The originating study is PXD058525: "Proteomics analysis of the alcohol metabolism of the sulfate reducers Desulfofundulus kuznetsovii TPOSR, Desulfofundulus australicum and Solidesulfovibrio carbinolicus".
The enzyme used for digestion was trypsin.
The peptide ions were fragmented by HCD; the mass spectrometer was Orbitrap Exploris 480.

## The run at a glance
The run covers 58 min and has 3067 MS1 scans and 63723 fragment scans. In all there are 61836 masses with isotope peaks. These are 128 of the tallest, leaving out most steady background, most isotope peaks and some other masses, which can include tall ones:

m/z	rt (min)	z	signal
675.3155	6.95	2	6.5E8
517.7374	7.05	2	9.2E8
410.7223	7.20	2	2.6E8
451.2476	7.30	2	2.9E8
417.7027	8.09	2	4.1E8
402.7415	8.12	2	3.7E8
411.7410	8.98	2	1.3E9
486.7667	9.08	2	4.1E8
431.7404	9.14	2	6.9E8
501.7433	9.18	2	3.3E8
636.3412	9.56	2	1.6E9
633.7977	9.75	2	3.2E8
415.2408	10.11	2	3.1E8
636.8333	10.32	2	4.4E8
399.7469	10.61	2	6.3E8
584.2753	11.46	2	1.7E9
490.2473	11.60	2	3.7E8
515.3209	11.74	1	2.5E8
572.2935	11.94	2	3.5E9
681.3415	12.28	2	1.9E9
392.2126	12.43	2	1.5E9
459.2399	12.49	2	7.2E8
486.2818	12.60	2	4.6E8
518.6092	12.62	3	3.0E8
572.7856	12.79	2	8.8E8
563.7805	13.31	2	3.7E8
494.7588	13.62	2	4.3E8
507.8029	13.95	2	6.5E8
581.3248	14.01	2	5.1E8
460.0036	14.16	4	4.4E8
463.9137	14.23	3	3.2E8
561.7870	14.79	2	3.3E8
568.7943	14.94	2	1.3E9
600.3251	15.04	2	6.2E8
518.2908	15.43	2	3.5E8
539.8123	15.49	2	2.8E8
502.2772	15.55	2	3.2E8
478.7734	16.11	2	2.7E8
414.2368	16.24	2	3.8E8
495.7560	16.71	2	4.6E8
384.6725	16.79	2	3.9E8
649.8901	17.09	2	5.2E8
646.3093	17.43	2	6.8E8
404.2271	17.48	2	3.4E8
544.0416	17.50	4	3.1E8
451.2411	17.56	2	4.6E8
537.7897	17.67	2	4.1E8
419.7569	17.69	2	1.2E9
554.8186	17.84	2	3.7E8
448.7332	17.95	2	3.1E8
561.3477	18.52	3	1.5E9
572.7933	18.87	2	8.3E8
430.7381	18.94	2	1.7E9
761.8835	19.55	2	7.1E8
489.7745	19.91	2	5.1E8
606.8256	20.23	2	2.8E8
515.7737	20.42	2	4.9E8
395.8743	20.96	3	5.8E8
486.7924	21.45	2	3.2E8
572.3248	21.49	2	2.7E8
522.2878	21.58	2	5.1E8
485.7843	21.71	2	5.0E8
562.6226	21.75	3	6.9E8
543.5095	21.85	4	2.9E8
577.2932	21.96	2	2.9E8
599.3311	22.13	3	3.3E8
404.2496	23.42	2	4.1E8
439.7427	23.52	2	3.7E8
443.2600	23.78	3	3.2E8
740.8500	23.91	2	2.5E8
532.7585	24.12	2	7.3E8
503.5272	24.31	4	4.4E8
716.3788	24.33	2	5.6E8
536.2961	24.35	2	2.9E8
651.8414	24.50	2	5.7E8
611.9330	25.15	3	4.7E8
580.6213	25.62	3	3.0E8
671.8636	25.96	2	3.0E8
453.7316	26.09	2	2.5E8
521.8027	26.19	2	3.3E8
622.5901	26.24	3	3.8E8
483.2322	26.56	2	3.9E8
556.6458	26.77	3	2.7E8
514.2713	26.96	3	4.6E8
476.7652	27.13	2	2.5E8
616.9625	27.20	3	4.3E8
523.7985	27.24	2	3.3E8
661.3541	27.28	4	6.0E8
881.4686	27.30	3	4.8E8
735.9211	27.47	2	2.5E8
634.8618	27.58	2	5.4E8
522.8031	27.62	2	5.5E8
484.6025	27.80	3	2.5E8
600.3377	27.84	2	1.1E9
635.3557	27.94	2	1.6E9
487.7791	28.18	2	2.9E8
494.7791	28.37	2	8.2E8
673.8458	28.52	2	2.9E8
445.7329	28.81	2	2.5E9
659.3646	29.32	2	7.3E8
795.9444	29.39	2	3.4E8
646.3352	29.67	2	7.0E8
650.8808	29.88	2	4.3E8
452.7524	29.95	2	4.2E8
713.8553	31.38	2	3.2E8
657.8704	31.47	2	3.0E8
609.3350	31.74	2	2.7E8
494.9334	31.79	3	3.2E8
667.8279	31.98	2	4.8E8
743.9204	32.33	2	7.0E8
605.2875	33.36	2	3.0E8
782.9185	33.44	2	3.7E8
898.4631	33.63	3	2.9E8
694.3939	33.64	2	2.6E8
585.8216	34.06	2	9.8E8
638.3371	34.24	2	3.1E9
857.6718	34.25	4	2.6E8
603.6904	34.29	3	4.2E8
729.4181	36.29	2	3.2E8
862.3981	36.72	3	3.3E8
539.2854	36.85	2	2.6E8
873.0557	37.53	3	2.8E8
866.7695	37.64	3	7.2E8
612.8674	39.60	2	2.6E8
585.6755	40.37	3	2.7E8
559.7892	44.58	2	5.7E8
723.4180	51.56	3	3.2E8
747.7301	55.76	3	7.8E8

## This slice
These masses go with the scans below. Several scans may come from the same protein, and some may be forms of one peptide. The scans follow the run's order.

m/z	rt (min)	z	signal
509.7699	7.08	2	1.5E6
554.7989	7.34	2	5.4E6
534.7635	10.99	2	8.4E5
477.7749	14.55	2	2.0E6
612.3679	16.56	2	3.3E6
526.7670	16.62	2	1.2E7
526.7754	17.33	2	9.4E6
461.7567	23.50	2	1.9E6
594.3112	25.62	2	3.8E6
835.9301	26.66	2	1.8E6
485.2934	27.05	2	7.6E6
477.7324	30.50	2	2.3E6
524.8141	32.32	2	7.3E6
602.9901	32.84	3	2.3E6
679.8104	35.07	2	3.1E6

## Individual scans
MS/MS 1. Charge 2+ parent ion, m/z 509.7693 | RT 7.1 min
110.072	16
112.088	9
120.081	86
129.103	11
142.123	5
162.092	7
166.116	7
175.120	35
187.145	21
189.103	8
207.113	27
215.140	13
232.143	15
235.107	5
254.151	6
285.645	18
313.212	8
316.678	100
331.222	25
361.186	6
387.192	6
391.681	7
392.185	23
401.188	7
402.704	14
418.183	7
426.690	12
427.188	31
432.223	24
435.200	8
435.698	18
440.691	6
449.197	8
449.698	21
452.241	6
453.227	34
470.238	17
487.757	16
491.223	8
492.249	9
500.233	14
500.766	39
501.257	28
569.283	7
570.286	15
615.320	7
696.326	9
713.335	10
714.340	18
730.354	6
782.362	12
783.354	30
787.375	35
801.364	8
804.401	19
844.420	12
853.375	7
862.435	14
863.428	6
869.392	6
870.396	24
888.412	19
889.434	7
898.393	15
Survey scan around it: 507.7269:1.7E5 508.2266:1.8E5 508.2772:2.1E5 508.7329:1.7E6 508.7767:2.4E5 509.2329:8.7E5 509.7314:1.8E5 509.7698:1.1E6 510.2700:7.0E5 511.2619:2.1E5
Peak annotations: y1 +R at 175.120; y2 +R at 331.222; y5^2 +TAE at 316.678; y7 +GD at 804.401; y7^2 at 402.704; y8^2 +T at 453.227; b2 +LT at 215.140; b4 +GD at 387.192; b8 at 844.420; y2-H2O at 313.212; y5-NH3 at 615.320; y6-NH3 at 730.354; y7-NH3 at 787.375; b3-H2O at 254.151; a2 at 187.145; p-H2O^2 at 500.766; p-NH3^2 at 501.257; immonium R-NH3 at 112.088
ID: LTGDTAERR
ID confidence: 0.75
Next best: none of these (prob. 0.25)

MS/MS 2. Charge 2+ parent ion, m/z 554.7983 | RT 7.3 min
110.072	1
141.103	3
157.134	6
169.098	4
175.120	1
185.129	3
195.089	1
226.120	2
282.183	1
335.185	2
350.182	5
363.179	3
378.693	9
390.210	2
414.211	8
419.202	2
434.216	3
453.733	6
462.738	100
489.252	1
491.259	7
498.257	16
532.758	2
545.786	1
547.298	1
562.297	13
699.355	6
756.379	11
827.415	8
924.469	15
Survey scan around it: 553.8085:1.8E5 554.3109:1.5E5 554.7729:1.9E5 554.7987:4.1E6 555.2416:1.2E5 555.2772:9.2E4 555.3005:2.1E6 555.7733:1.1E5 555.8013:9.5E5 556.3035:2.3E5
Peak annotations: y1 +R at 175.120; y4 +AGS at 390.210; y5 +T at 491.259; y6 +A at 562.297; y7 +H at 699.355; y7^2 at 350.182; y8 +G at 756.379; y8^2 at 378.693; y9 +A at 827.415; y9^2 at 414.211; y10 +P at 924.469; y10^2 at 462.738; y11^2 +A at 498.257; b2 +LA at 185.129; b3 +P at 282.183; b6 +AGH at 547.298; y10-H2O^2 at 453.733; y11-H2O^2 at 489.252; a2 at 157.134; AP-CO internal at 141.103; AP internal at 169.098; GH internal at 195.089; PAG internal at 226.120; PAGH internal at 363.179; PAGHA internal at 434.216; immonium H at 110.072
ID: LAPAGHATAGSR
ID confidence: 0.99
Next best: none

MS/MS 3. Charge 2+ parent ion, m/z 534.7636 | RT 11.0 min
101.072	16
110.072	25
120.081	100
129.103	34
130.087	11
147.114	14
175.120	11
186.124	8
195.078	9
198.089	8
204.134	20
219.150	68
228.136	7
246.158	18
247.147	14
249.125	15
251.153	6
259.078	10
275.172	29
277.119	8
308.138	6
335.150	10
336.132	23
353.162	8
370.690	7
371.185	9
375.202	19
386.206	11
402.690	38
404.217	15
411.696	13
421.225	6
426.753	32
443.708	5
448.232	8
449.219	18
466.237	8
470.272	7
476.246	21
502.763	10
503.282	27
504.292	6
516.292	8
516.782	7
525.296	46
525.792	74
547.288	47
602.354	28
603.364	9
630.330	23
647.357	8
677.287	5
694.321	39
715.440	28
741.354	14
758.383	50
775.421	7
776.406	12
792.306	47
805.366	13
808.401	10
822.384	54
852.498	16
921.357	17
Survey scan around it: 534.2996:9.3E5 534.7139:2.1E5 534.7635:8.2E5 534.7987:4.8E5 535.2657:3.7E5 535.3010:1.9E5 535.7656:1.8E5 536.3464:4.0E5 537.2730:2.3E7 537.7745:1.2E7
Peak annotations: y1 +R at 175.120; y2 +A at 246.158; y4 +TE at 476.246; y5 +A at 547.288; y7 +QM[+15.9949] at 822.384; y7^2 at 411.696; b2 +FV at 247.147; b3 +Q at 375.202; b6 +M[+15.9949]AT at 694.321; y7-CH4SO at 758.383; y7-H2O^2 at 402.690; b6-CH4SO at 630.330; b7-H2O at 805.366; a2 at 219.150; p-CH4SO^2 at 502.763; immonium Q at 101.072; immonium F at 120.081
ID: FVQM[+15.9949]ATEAR
ID confidence: 0.99
Next best: none

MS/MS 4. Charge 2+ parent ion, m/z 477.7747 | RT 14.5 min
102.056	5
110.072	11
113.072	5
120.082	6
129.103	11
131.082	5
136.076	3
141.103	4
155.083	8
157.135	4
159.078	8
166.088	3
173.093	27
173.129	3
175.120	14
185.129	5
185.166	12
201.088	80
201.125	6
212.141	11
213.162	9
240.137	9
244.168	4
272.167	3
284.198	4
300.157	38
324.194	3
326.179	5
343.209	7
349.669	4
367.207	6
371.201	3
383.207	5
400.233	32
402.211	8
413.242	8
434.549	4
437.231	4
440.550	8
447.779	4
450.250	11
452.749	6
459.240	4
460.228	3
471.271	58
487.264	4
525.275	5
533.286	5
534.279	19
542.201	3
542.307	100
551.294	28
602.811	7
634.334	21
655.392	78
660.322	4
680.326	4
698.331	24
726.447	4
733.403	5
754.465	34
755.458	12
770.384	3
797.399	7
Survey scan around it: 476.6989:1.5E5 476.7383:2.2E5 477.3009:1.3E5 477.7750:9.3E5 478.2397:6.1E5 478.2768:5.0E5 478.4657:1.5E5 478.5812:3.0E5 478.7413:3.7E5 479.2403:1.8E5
Peak annotations: y1 +R at 175.120; y3 +PA at 343.209; y4 +G at 400.233; y5 +A at 471.271; y6 +A at 542.307; y7 +L at 655.392; y8 +V at 754.465; b2 +AE at 201.088; b3 +V at 300.157; b4 +L at 413.242; y4-NH3 at 383.207; a2 at 173.093; GP internal at 155.083; LA-CO internal at 157.135; LA internal at 185.129; VL-CO internal at 185.166; VL internal at 213.162; VLA internal at 284.198; immonium E at 102.056
ID: AEVLAAGPAR
ID confidence: 0.99
Next best: none

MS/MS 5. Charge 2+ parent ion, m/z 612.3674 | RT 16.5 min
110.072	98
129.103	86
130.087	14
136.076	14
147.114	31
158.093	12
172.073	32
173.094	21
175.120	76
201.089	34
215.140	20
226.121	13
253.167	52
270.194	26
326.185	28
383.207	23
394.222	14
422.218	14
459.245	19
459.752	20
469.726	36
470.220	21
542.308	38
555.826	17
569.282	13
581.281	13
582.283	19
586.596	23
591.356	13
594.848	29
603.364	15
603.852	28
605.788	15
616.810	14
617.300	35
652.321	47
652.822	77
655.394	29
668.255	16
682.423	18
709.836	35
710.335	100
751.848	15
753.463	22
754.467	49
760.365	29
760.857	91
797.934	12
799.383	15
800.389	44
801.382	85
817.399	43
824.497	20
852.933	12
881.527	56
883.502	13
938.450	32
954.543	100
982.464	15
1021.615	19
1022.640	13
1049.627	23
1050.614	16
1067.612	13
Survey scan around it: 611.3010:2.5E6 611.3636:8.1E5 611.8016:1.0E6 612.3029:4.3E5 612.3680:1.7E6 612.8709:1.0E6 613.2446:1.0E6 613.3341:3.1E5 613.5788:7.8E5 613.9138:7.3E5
Relative to scan 4, the neutral mass is about 269.19 Da heavier. Recurring here: scan 4's y1, y6, y7 and y8. Shifted by that mass: scan 4's b4 to 682.423 (b6 here).
Peak annotations: y1 +R at 175.120; y6 at 542.308; y7 +L at 655.394; y8 +V at 754.467; y9 +E at 883.502; y10 +A at 954.543; y11^2 +R at 555.826; b2 +LR at 270.194; b6 at 682.423; b7 +A at 753.463; b8 +A at 824.497; b9 +G at 881.527; b11 +PA at 1049.627; y1-NH3 at 158.093; y3-NH3 at 326.185; y4-NH3 at 383.207; b2-NH3 at 253.167; a11 at 1021.615; p-H2O^2 at 603.364; p-NH3^2 at 603.852; AGP internal at 226.121
ID: LRAEVLAAGPAR
ID confidence: 0.99
Next best: none

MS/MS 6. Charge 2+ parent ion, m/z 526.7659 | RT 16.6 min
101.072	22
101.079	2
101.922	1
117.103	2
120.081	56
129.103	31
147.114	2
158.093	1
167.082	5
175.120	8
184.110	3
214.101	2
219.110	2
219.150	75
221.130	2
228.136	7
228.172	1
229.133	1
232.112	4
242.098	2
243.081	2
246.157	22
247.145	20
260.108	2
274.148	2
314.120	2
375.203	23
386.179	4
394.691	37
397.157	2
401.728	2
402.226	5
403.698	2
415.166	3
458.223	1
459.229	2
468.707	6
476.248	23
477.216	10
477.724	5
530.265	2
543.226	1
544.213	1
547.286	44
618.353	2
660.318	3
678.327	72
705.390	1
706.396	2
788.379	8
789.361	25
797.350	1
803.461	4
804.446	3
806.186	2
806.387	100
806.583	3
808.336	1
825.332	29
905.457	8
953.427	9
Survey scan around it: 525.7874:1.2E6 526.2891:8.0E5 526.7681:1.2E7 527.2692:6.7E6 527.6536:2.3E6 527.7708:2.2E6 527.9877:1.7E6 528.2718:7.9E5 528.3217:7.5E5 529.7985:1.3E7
Relative to scan 3, the neutral mass is about 16.00 Da lighter. Recurring here: scan 3's b2, b3, y1, y2, y4 and y5. Shifted by that mass, divided by the ion's charge: that scan's b6 to 678.327, y7 to 806.387, y7^2 to 403.698.
Peak annotations: y1 +R at 175.120; y2 +A at 246.157; y4 +TE at 476.248; y5 +A at 547.286; y5^2 at 274.148; y7 +QM at 806.387; y7^2 at 403.698; y8 +V at 905.457; b2 +FV at 247.145; b3 +Q at 375.203; b6 +MAT at 678.327; y1-NH3 at 158.093; y4-NH3 at 459.229; y5-NH3 at 530.265; y7-H2O at 788.379; y7-H2O^2 at 394.691; b2-H2O at 229.133; b6-H2O at 660.318; b7-H2O at 789.361; a2 at 219.150; VQ internal at 228.136; QM-CO internal at 232.112; QM internal at 260.108; immonium Q at 101.072; immonium F at 120.081
ID: FVQMATEAR
ID confidence: 0.99
Next best: none

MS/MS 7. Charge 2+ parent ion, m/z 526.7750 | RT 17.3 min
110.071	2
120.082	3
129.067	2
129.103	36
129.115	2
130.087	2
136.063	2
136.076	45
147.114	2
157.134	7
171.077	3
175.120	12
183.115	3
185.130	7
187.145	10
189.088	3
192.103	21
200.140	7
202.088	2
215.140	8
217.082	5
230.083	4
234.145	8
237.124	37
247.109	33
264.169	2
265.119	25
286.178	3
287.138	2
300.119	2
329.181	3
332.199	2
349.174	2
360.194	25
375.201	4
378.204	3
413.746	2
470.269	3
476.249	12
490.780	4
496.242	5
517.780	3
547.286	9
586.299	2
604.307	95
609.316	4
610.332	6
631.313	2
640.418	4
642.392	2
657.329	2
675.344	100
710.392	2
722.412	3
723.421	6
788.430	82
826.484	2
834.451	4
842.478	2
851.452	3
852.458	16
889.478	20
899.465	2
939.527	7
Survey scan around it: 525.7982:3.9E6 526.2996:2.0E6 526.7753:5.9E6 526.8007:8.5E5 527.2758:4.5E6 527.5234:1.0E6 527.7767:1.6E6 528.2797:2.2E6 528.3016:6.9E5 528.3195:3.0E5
Peak annotations: y1 +R at 175.120; y3 +AE at 375.201; y4 +T at 476.249; y5 +A at 547.286; y6 +G at 604.307; y7 +A at 675.344; y8 +L at 788.430; y9 +T at 889.478; b2 +YT at 265.119; b3 +L at 378.204; y2-NH3 at 287.138; y6-H2O at 586.299; y7-H2O at 657.329; b2-H2O at 247.109; b3-H2O at 360.194; a2 at 237.124; AG internal at 129.067; LA-CO internal at 157.134; LA internal at 185.130; TL-CO internal at 187.145; TL internal at 215.140; TLA internal at 286.178; immonium R at 129.115; immonium Y at 136.076
ID: YTLAGATAER
ID confidence: 0.99
Next best: none

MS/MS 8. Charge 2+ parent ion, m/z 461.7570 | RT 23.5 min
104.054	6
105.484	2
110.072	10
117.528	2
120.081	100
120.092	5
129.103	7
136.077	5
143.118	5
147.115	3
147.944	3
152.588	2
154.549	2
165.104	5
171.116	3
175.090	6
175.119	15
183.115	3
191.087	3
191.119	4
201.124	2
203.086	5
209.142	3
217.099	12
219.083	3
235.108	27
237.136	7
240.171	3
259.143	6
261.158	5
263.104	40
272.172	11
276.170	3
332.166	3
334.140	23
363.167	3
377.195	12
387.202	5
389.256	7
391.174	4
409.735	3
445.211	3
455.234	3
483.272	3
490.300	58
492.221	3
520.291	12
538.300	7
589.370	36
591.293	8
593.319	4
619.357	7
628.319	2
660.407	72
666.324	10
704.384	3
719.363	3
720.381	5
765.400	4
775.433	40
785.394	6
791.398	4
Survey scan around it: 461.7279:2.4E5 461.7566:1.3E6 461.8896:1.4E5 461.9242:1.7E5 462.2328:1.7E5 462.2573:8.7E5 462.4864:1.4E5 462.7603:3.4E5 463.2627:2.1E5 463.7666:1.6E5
Peak annotations: y1 +R at 175.119; y2 +T at 276.170; y3 +L at 389.256; y4 +T at 490.300; y5 +V at 589.370; y6 +A at 660.407; y7 +D at 775.433; b2 +FD at 263.104; b3 +A at 334.140; y2-NH3 at 259.143; a2 at 235.108; VT-H2O internal at 183.115; VT internal at 201.124; immonium F at 120.081
ID: FDAVTLTR
ID confidence: 0.99
Next best: none

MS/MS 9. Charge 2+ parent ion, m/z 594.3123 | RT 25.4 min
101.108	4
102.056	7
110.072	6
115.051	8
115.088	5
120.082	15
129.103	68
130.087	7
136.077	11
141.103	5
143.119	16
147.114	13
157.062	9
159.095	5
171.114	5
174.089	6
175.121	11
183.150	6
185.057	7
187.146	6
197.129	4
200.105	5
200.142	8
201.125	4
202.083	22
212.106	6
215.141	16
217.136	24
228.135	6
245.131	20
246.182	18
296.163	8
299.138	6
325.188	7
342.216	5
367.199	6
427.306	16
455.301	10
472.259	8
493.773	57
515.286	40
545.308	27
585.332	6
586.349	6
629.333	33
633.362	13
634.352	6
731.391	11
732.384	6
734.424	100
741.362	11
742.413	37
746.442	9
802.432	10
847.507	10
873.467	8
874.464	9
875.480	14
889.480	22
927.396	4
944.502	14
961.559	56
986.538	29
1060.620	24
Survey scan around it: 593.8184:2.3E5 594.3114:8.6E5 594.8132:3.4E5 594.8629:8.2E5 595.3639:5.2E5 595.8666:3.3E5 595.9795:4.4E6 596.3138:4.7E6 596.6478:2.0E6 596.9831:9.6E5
Peak annotations: y1 +K at 147.114; y2 +V at 246.182; y5 +PGD at 515.286; y6 +N at 629.333; y7 +I at 742.413; y8 +F at 889.480; y9 +P at 986.538; y9^2 at 493.773; b2 +SN at 202.083; b3 +P at 299.138; y1-H2O at 129.103; y1-NH3 at 130.087; b2-NH3 at 185.057; a2 at 174.089; INP internal at 325.188; NPFI internal at 472.259; immonium K at 101.108; immonium F at 120.082
ID: SNPFINPGDVK
ID confidence: 0.99
Next best: none
Likely also present: KVNIPSYLVR [z=2] - y1 at 175.121; b3 at 342.216; b4 at 455.301; y6 at 734.424; y7 at 847.507; y8 at 961.559; y9 at 1060.620

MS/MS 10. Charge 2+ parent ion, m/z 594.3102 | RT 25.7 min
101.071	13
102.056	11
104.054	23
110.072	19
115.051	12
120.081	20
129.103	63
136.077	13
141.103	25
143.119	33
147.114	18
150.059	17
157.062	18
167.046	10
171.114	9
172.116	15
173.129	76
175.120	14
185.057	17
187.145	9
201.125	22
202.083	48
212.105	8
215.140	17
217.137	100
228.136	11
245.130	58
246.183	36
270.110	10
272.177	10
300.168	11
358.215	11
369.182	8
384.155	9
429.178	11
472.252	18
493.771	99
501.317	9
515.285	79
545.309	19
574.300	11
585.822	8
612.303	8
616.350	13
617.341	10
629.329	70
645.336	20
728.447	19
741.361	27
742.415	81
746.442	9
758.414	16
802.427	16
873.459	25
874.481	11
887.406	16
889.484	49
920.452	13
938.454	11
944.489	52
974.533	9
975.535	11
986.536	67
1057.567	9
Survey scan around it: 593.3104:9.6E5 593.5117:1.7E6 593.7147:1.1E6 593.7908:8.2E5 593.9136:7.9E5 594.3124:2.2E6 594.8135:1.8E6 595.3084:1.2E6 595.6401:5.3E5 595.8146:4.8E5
Same precursor as scan 9 and at about the same time. The peaks in common include that scan's y1, y2, y5, y6, y7, y8, y9 and y9^2.
Peak annotations: y1 +K at 147.114; y2 +V at 246.183; y5 +PGD at 515.285; y6 +N at 629.329; y7 +I at 742.415; y8 +F at 889.484; y9 +P at 986.536; y9^2 at 493.771; b2 +SN at 202.083; y1-H2O at 129.103; y6-NH3 at 612.303; b2-NH3 at 185.057; b4-NH3 at 429.178; PGD internal at 270.110; PFI internal at 358.215; PGDV internal at 369.182; NPGD internal at 384.155; immonium F at 120.081
ID: SNPFINPGDVK
ID confidence: 0.99
Next best: none

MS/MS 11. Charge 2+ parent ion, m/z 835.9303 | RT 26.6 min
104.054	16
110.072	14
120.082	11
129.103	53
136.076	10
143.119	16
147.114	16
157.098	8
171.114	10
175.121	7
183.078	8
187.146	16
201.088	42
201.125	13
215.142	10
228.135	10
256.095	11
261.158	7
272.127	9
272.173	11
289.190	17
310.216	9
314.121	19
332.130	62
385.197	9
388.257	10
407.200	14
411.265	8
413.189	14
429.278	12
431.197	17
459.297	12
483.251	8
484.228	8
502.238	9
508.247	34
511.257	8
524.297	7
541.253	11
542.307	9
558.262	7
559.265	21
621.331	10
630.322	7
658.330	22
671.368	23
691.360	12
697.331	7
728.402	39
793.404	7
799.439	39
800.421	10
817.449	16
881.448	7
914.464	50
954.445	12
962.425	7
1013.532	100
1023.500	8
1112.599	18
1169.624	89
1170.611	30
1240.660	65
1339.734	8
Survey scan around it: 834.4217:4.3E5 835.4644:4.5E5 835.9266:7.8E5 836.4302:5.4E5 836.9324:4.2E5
Peak annotations: y1 +K at 147.114; y3 +AA at 289.190; y4 +V at 388.257; y5 +A at 459.297; y7 +PD at 671.368; y8 +G at 728.402; y9 +A at 799.439; y10 +D at 914.464; y11 +V at 1013.532; y12 +V at 1112.599; y13 +G at 1169.624; y14 +A at 1240.660; y15 +V at 1339.734; b2 +EA at 201.088; b3 +M at 332.130; b4 +V at 431.197; b5 +A at 502.238; b6 +G at 559.265; b7 +V at 658.330; y1-H2O at 129.103; y2-NH3 at 201.125; b2-H2O at 183.078; b3-H2O at 314.121; b4-H2O at 413.189; b5-H2O at 484.228; b6-H2O at 541.253; VA-CO internal at 143.119; GV internal at 157.098; VA internal at 171.114; VAG internal at 228.135; immonium M at 104.054
ID: EAMVAGVVDAGPDAVAAK
ID confidence: 0.99
Next best: none

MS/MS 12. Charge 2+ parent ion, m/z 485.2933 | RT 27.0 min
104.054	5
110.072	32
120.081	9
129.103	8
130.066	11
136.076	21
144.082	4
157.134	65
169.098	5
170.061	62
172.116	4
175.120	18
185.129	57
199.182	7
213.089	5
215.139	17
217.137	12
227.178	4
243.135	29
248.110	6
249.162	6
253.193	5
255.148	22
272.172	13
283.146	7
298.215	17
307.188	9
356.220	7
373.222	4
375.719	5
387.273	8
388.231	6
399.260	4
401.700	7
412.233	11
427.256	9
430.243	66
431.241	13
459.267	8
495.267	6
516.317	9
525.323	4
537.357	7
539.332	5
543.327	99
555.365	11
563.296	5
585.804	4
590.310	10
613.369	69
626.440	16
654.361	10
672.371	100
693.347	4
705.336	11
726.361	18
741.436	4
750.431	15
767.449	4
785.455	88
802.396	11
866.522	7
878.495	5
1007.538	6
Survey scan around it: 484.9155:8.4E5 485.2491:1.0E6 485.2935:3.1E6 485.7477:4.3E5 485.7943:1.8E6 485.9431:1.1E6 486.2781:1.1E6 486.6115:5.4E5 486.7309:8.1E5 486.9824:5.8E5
Peak annotations: y1 +R at 175.120; y2 +P at 272.172; y3 +T at 373.222; y4 +G at 430.243; y5 +L at 543.327; y6 +E at 672.371; y7 +L at 785.455; b2 +AL at 185.129; b3 +L at 298.215; b4 +E at 427.256; y2-NH3 at 255.148; y4-H2O at 412.233; y6-H2O at 654.361; y7-H2O at 767.449; a2 at 157.134; a4 at 399.260; LL-CO internal at 199.182; LE-CO internal at 215.139; LL internal at 227.178; LE internal at 243.135; LLE internal at 356.220
ID: ALLELGTPR
ID confidence: 0.99
Next best: none
Likely also present: RLVVSVPDMAAAAR [z=3] - y4 at 388.231; y5 at 459.267; b5 at 555.365; y6 at 590.310; y7 at 705.336; y8 at 802.396

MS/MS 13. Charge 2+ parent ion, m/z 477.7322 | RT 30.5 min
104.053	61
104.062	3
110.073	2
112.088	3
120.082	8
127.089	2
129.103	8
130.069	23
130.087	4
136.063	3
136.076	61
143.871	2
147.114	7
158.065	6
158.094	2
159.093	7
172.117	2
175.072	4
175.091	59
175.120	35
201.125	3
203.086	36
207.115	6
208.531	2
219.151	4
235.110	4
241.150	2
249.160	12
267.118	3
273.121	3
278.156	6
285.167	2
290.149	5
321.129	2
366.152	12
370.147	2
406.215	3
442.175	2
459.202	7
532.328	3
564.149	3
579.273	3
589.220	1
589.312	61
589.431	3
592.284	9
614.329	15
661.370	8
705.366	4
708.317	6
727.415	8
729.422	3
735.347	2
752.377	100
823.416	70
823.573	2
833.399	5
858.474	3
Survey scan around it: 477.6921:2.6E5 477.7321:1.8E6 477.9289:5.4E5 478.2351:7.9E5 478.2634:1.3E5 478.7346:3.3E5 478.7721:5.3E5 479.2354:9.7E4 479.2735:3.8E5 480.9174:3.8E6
Peak annotations: y1 +R at 175.120; y2 +D at 290.149; y4 +LW at 589.312; y5 +Y at 752.377; y6 +A at 823.416; b2 +MA at 203.086; b3 +Y at 366.152; y1-NH3 at 158.094; y2-NH3 at 273.121; y3-NH3 at 459.202; y5-NH3 at 735.347; a2 at 175.091; AY-CO internal at 207.115; AY internal at 235.110; immonium M at 104.053; immonium R-NH3 at 112.088; immonium Y at 136.076; immonium W at 159.093
ID: MAYLWDR
ID confidence: 0.98
Next best: none

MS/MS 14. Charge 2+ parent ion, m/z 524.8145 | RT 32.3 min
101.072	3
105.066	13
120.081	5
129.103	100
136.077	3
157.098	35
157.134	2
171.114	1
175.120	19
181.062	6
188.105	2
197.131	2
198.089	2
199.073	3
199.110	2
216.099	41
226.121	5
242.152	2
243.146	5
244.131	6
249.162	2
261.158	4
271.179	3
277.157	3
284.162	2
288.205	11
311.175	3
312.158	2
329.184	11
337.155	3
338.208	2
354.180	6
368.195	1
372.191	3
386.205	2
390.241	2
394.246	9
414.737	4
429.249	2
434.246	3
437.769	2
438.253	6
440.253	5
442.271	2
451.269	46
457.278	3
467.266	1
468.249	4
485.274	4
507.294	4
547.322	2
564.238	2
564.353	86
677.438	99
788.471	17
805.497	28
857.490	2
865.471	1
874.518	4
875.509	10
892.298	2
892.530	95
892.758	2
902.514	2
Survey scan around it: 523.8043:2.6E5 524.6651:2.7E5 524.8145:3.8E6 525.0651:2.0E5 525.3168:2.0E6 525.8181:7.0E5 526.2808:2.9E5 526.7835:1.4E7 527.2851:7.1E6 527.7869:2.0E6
Peak annotations: y1 +R at 175.120; y2 +L at 288.205; y3 +Y at 451.269; y4 +L at 564.353; y5 +L at 677.438; y6 +Q at 805.497; y7 +S at 892.530; b2 +GV at 157.098; b3 +S at 244.131; b4 +Q at 372.191; b5 +L at 485.274; y2-NH3 at 271.179; y3-NH3 at 434.246; y4-NH3 at 547.322; y6-NH3 at 788.471; y7-NH3 at 875.509; y7-NH3^2 at 438.253; b3-H2O at 226.121; b4-H2O at 354.180; b5-H2O at 467.266; b5-NH3 at 468.249; a2 at 129.103; a5 at 457.278; SQ-CO internal at 188.105; SQ-H2O internal at 198.089; SQ internal at 216.099; QL internal at 242.152; LY-CO internal at 249.162; LY internal at 277.157; SQL-H2O internal at 311.175; SQL internal at 329.184; LLY internal at 390.241; SQLL internal at 442.271; immonium Q at 101.072; immonium Y at 136.077
ID: GVSQLLYLR
ID confidence: 0.99
Next best: none

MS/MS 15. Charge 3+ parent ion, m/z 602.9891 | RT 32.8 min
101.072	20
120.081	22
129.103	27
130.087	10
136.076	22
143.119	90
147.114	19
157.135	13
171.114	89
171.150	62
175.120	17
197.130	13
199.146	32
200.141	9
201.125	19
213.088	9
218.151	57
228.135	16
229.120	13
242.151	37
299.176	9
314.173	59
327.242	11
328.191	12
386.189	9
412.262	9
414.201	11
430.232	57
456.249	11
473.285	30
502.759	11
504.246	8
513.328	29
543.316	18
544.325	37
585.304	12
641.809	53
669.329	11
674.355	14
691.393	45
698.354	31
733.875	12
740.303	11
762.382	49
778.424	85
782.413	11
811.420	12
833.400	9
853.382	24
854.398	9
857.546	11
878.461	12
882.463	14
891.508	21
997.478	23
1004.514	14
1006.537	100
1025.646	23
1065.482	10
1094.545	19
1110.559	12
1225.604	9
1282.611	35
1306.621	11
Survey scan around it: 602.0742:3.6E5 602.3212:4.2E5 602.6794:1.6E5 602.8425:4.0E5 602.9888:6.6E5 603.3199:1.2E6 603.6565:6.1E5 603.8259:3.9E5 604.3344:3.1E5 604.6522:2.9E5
Peak annotations: y1 +K at 147.114; y2 +A at 218.151; y4 +PD at 430.232; y5 +L at 543.316; y6 +M at 674.355; y7 +H at 811.420; y8 +A at 882.463; y9 +D at 997.478; y10 +I at 1110.559; y11 +D at 1225.604; y12 +G at 1282.611; y12^2 at 641.809; y13^2 +I at 698.354; y14^2 +A at 733.875; y15^2 +G at 762.382; b2 +AV at 171.114; b5 +IGA at 412.262; y1-H2O at 129.103; y1-NH3 at 130.087; y2-H2O at 200.141; y2-NH3 at 201.125; a2 at 143.119; IGA internal at 242.151; GAIG internal at 299.176
ID: AVIGAIGDIDAHMLPDAK
ID confidence: 0.99
Next best: none
Likely also present: VVDLSFAGGLAR [z=2] - y1 at 175.120; b2 at 199.146; b3 at 314.173; y5 at 473.285; y6 at 544.325; y7 at 691.393; y8 at 778.424; y9 at 891.508; y10 at 1006.537

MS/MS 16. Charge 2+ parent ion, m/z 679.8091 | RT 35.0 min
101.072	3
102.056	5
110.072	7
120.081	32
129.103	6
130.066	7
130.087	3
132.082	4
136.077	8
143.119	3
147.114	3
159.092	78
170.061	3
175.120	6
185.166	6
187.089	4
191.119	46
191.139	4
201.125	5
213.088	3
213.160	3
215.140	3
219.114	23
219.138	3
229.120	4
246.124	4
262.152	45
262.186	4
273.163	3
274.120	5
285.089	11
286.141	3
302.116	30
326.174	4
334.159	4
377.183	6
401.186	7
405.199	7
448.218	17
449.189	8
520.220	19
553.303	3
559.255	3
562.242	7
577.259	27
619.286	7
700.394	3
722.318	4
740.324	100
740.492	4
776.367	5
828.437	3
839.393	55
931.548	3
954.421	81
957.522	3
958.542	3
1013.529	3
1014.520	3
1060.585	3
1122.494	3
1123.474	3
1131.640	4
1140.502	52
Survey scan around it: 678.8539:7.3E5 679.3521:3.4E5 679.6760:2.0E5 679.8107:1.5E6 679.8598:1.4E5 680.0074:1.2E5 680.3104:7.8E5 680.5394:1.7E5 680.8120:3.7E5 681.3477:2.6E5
Peak annotations: y1 +R at 175.120; y2 +S at 262.152; y3 +D at 377.183; y4 +A at 448.218; y5 +E at 577.259; y6 +Y at 740.324; y7 +V at 839.393; y8 +D at 954.421; y9 +W at 1140.502; b2 +AF at 219.114; b4 +WD at 520.220; b5 +V at 619.286; y5-H2O at 559.255; y6-H2O at 722.318; y9-H2O at 1122.494; y9-NH3 at 1123.474; y9-NH3^2 at 562.242; a2 at 191.119; WD-CO internal at 274.120; WD internal at 302.116; FW internal at 334.159; WDV internal at 401.186; immonium E at 102.056; immonium F at 120.081; immonium Y at 136.077; immonium W at 159.092
ID: AFWDVYEADSR
ID confidence: 0.99
Next best: none

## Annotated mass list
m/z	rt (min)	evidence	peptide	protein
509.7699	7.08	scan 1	LTGDTAERR (uncertain)	Peptidase M16 (A0A4P6HFW0), if the peptide is right
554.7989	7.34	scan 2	LAPAGHATAGSR	Peptidase M16 (A0A4P6HFW0)
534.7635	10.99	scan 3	FVQM[+15.9949]ATEAR	Peptidase M16 (A0A4P6HFW0)
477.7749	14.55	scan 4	AEVLAAGPAR	Peptidase M16 (A0A4P6HFW0)
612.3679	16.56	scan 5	LRAEVLAAGPAR	Peptidase M16 (A0A4P6HFW0)
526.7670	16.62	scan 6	FVQMATEAR	Peptidase M16 (A0A4P6HFW0)
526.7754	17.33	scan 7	YTLAGATAER	Peptidase M16 (A0A4P6HFW0)
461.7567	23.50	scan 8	FDAVTLTR	Peptidase M16 (A0A4P6HFW0)
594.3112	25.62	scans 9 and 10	SNPFINPGDVK	FAD-binding oxidoreductase (A0A4P6HLB4)
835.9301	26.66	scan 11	EAMVAGVVDAGPDAVAAK	Peptidase M16 (A0A4P6HFW0)
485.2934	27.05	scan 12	ALLELGTPR	Peptidase M16 (A0A4P6HFW0)
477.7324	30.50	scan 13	MAYLWDR	Peptidase M16 (A0A4P6HFW0)
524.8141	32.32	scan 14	GVSQLLYLR	Peptidase M16 (A0A4P6HFW0)
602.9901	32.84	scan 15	AVIGAIGDIDAHMLPDAK	Peptidase M16 (A0A4P6HFW0)
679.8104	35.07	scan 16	AFWDVYEADSR	FAD-binding oxidoreductase (A0A4P6HLB4)

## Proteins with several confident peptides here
- Scans 2, 3, 4, 5, 6, 7, 8, 11, 12, 13, 14 and 15: 11 peptides of Peptidase M16 (C3Y92_01585, A0A4P6HFW0, Solidesulfovibrio carbinolicus). These scans cover residues 575-591, 603-620, 654-662, 669-680, 685-694, 697-705, 816-822, 880-897 and 917-928 of its 970 residues. Scan 1 may belong here too.
- Scans 9, 10 and 16: 2 peptides of FAD-binding oxidoreductase (C3Y92_05360, A0A4P6HLB4, Solidesulfovibrio carbinolicus). These scans cover residues 50-60 and 88-98 of its 1174 residues.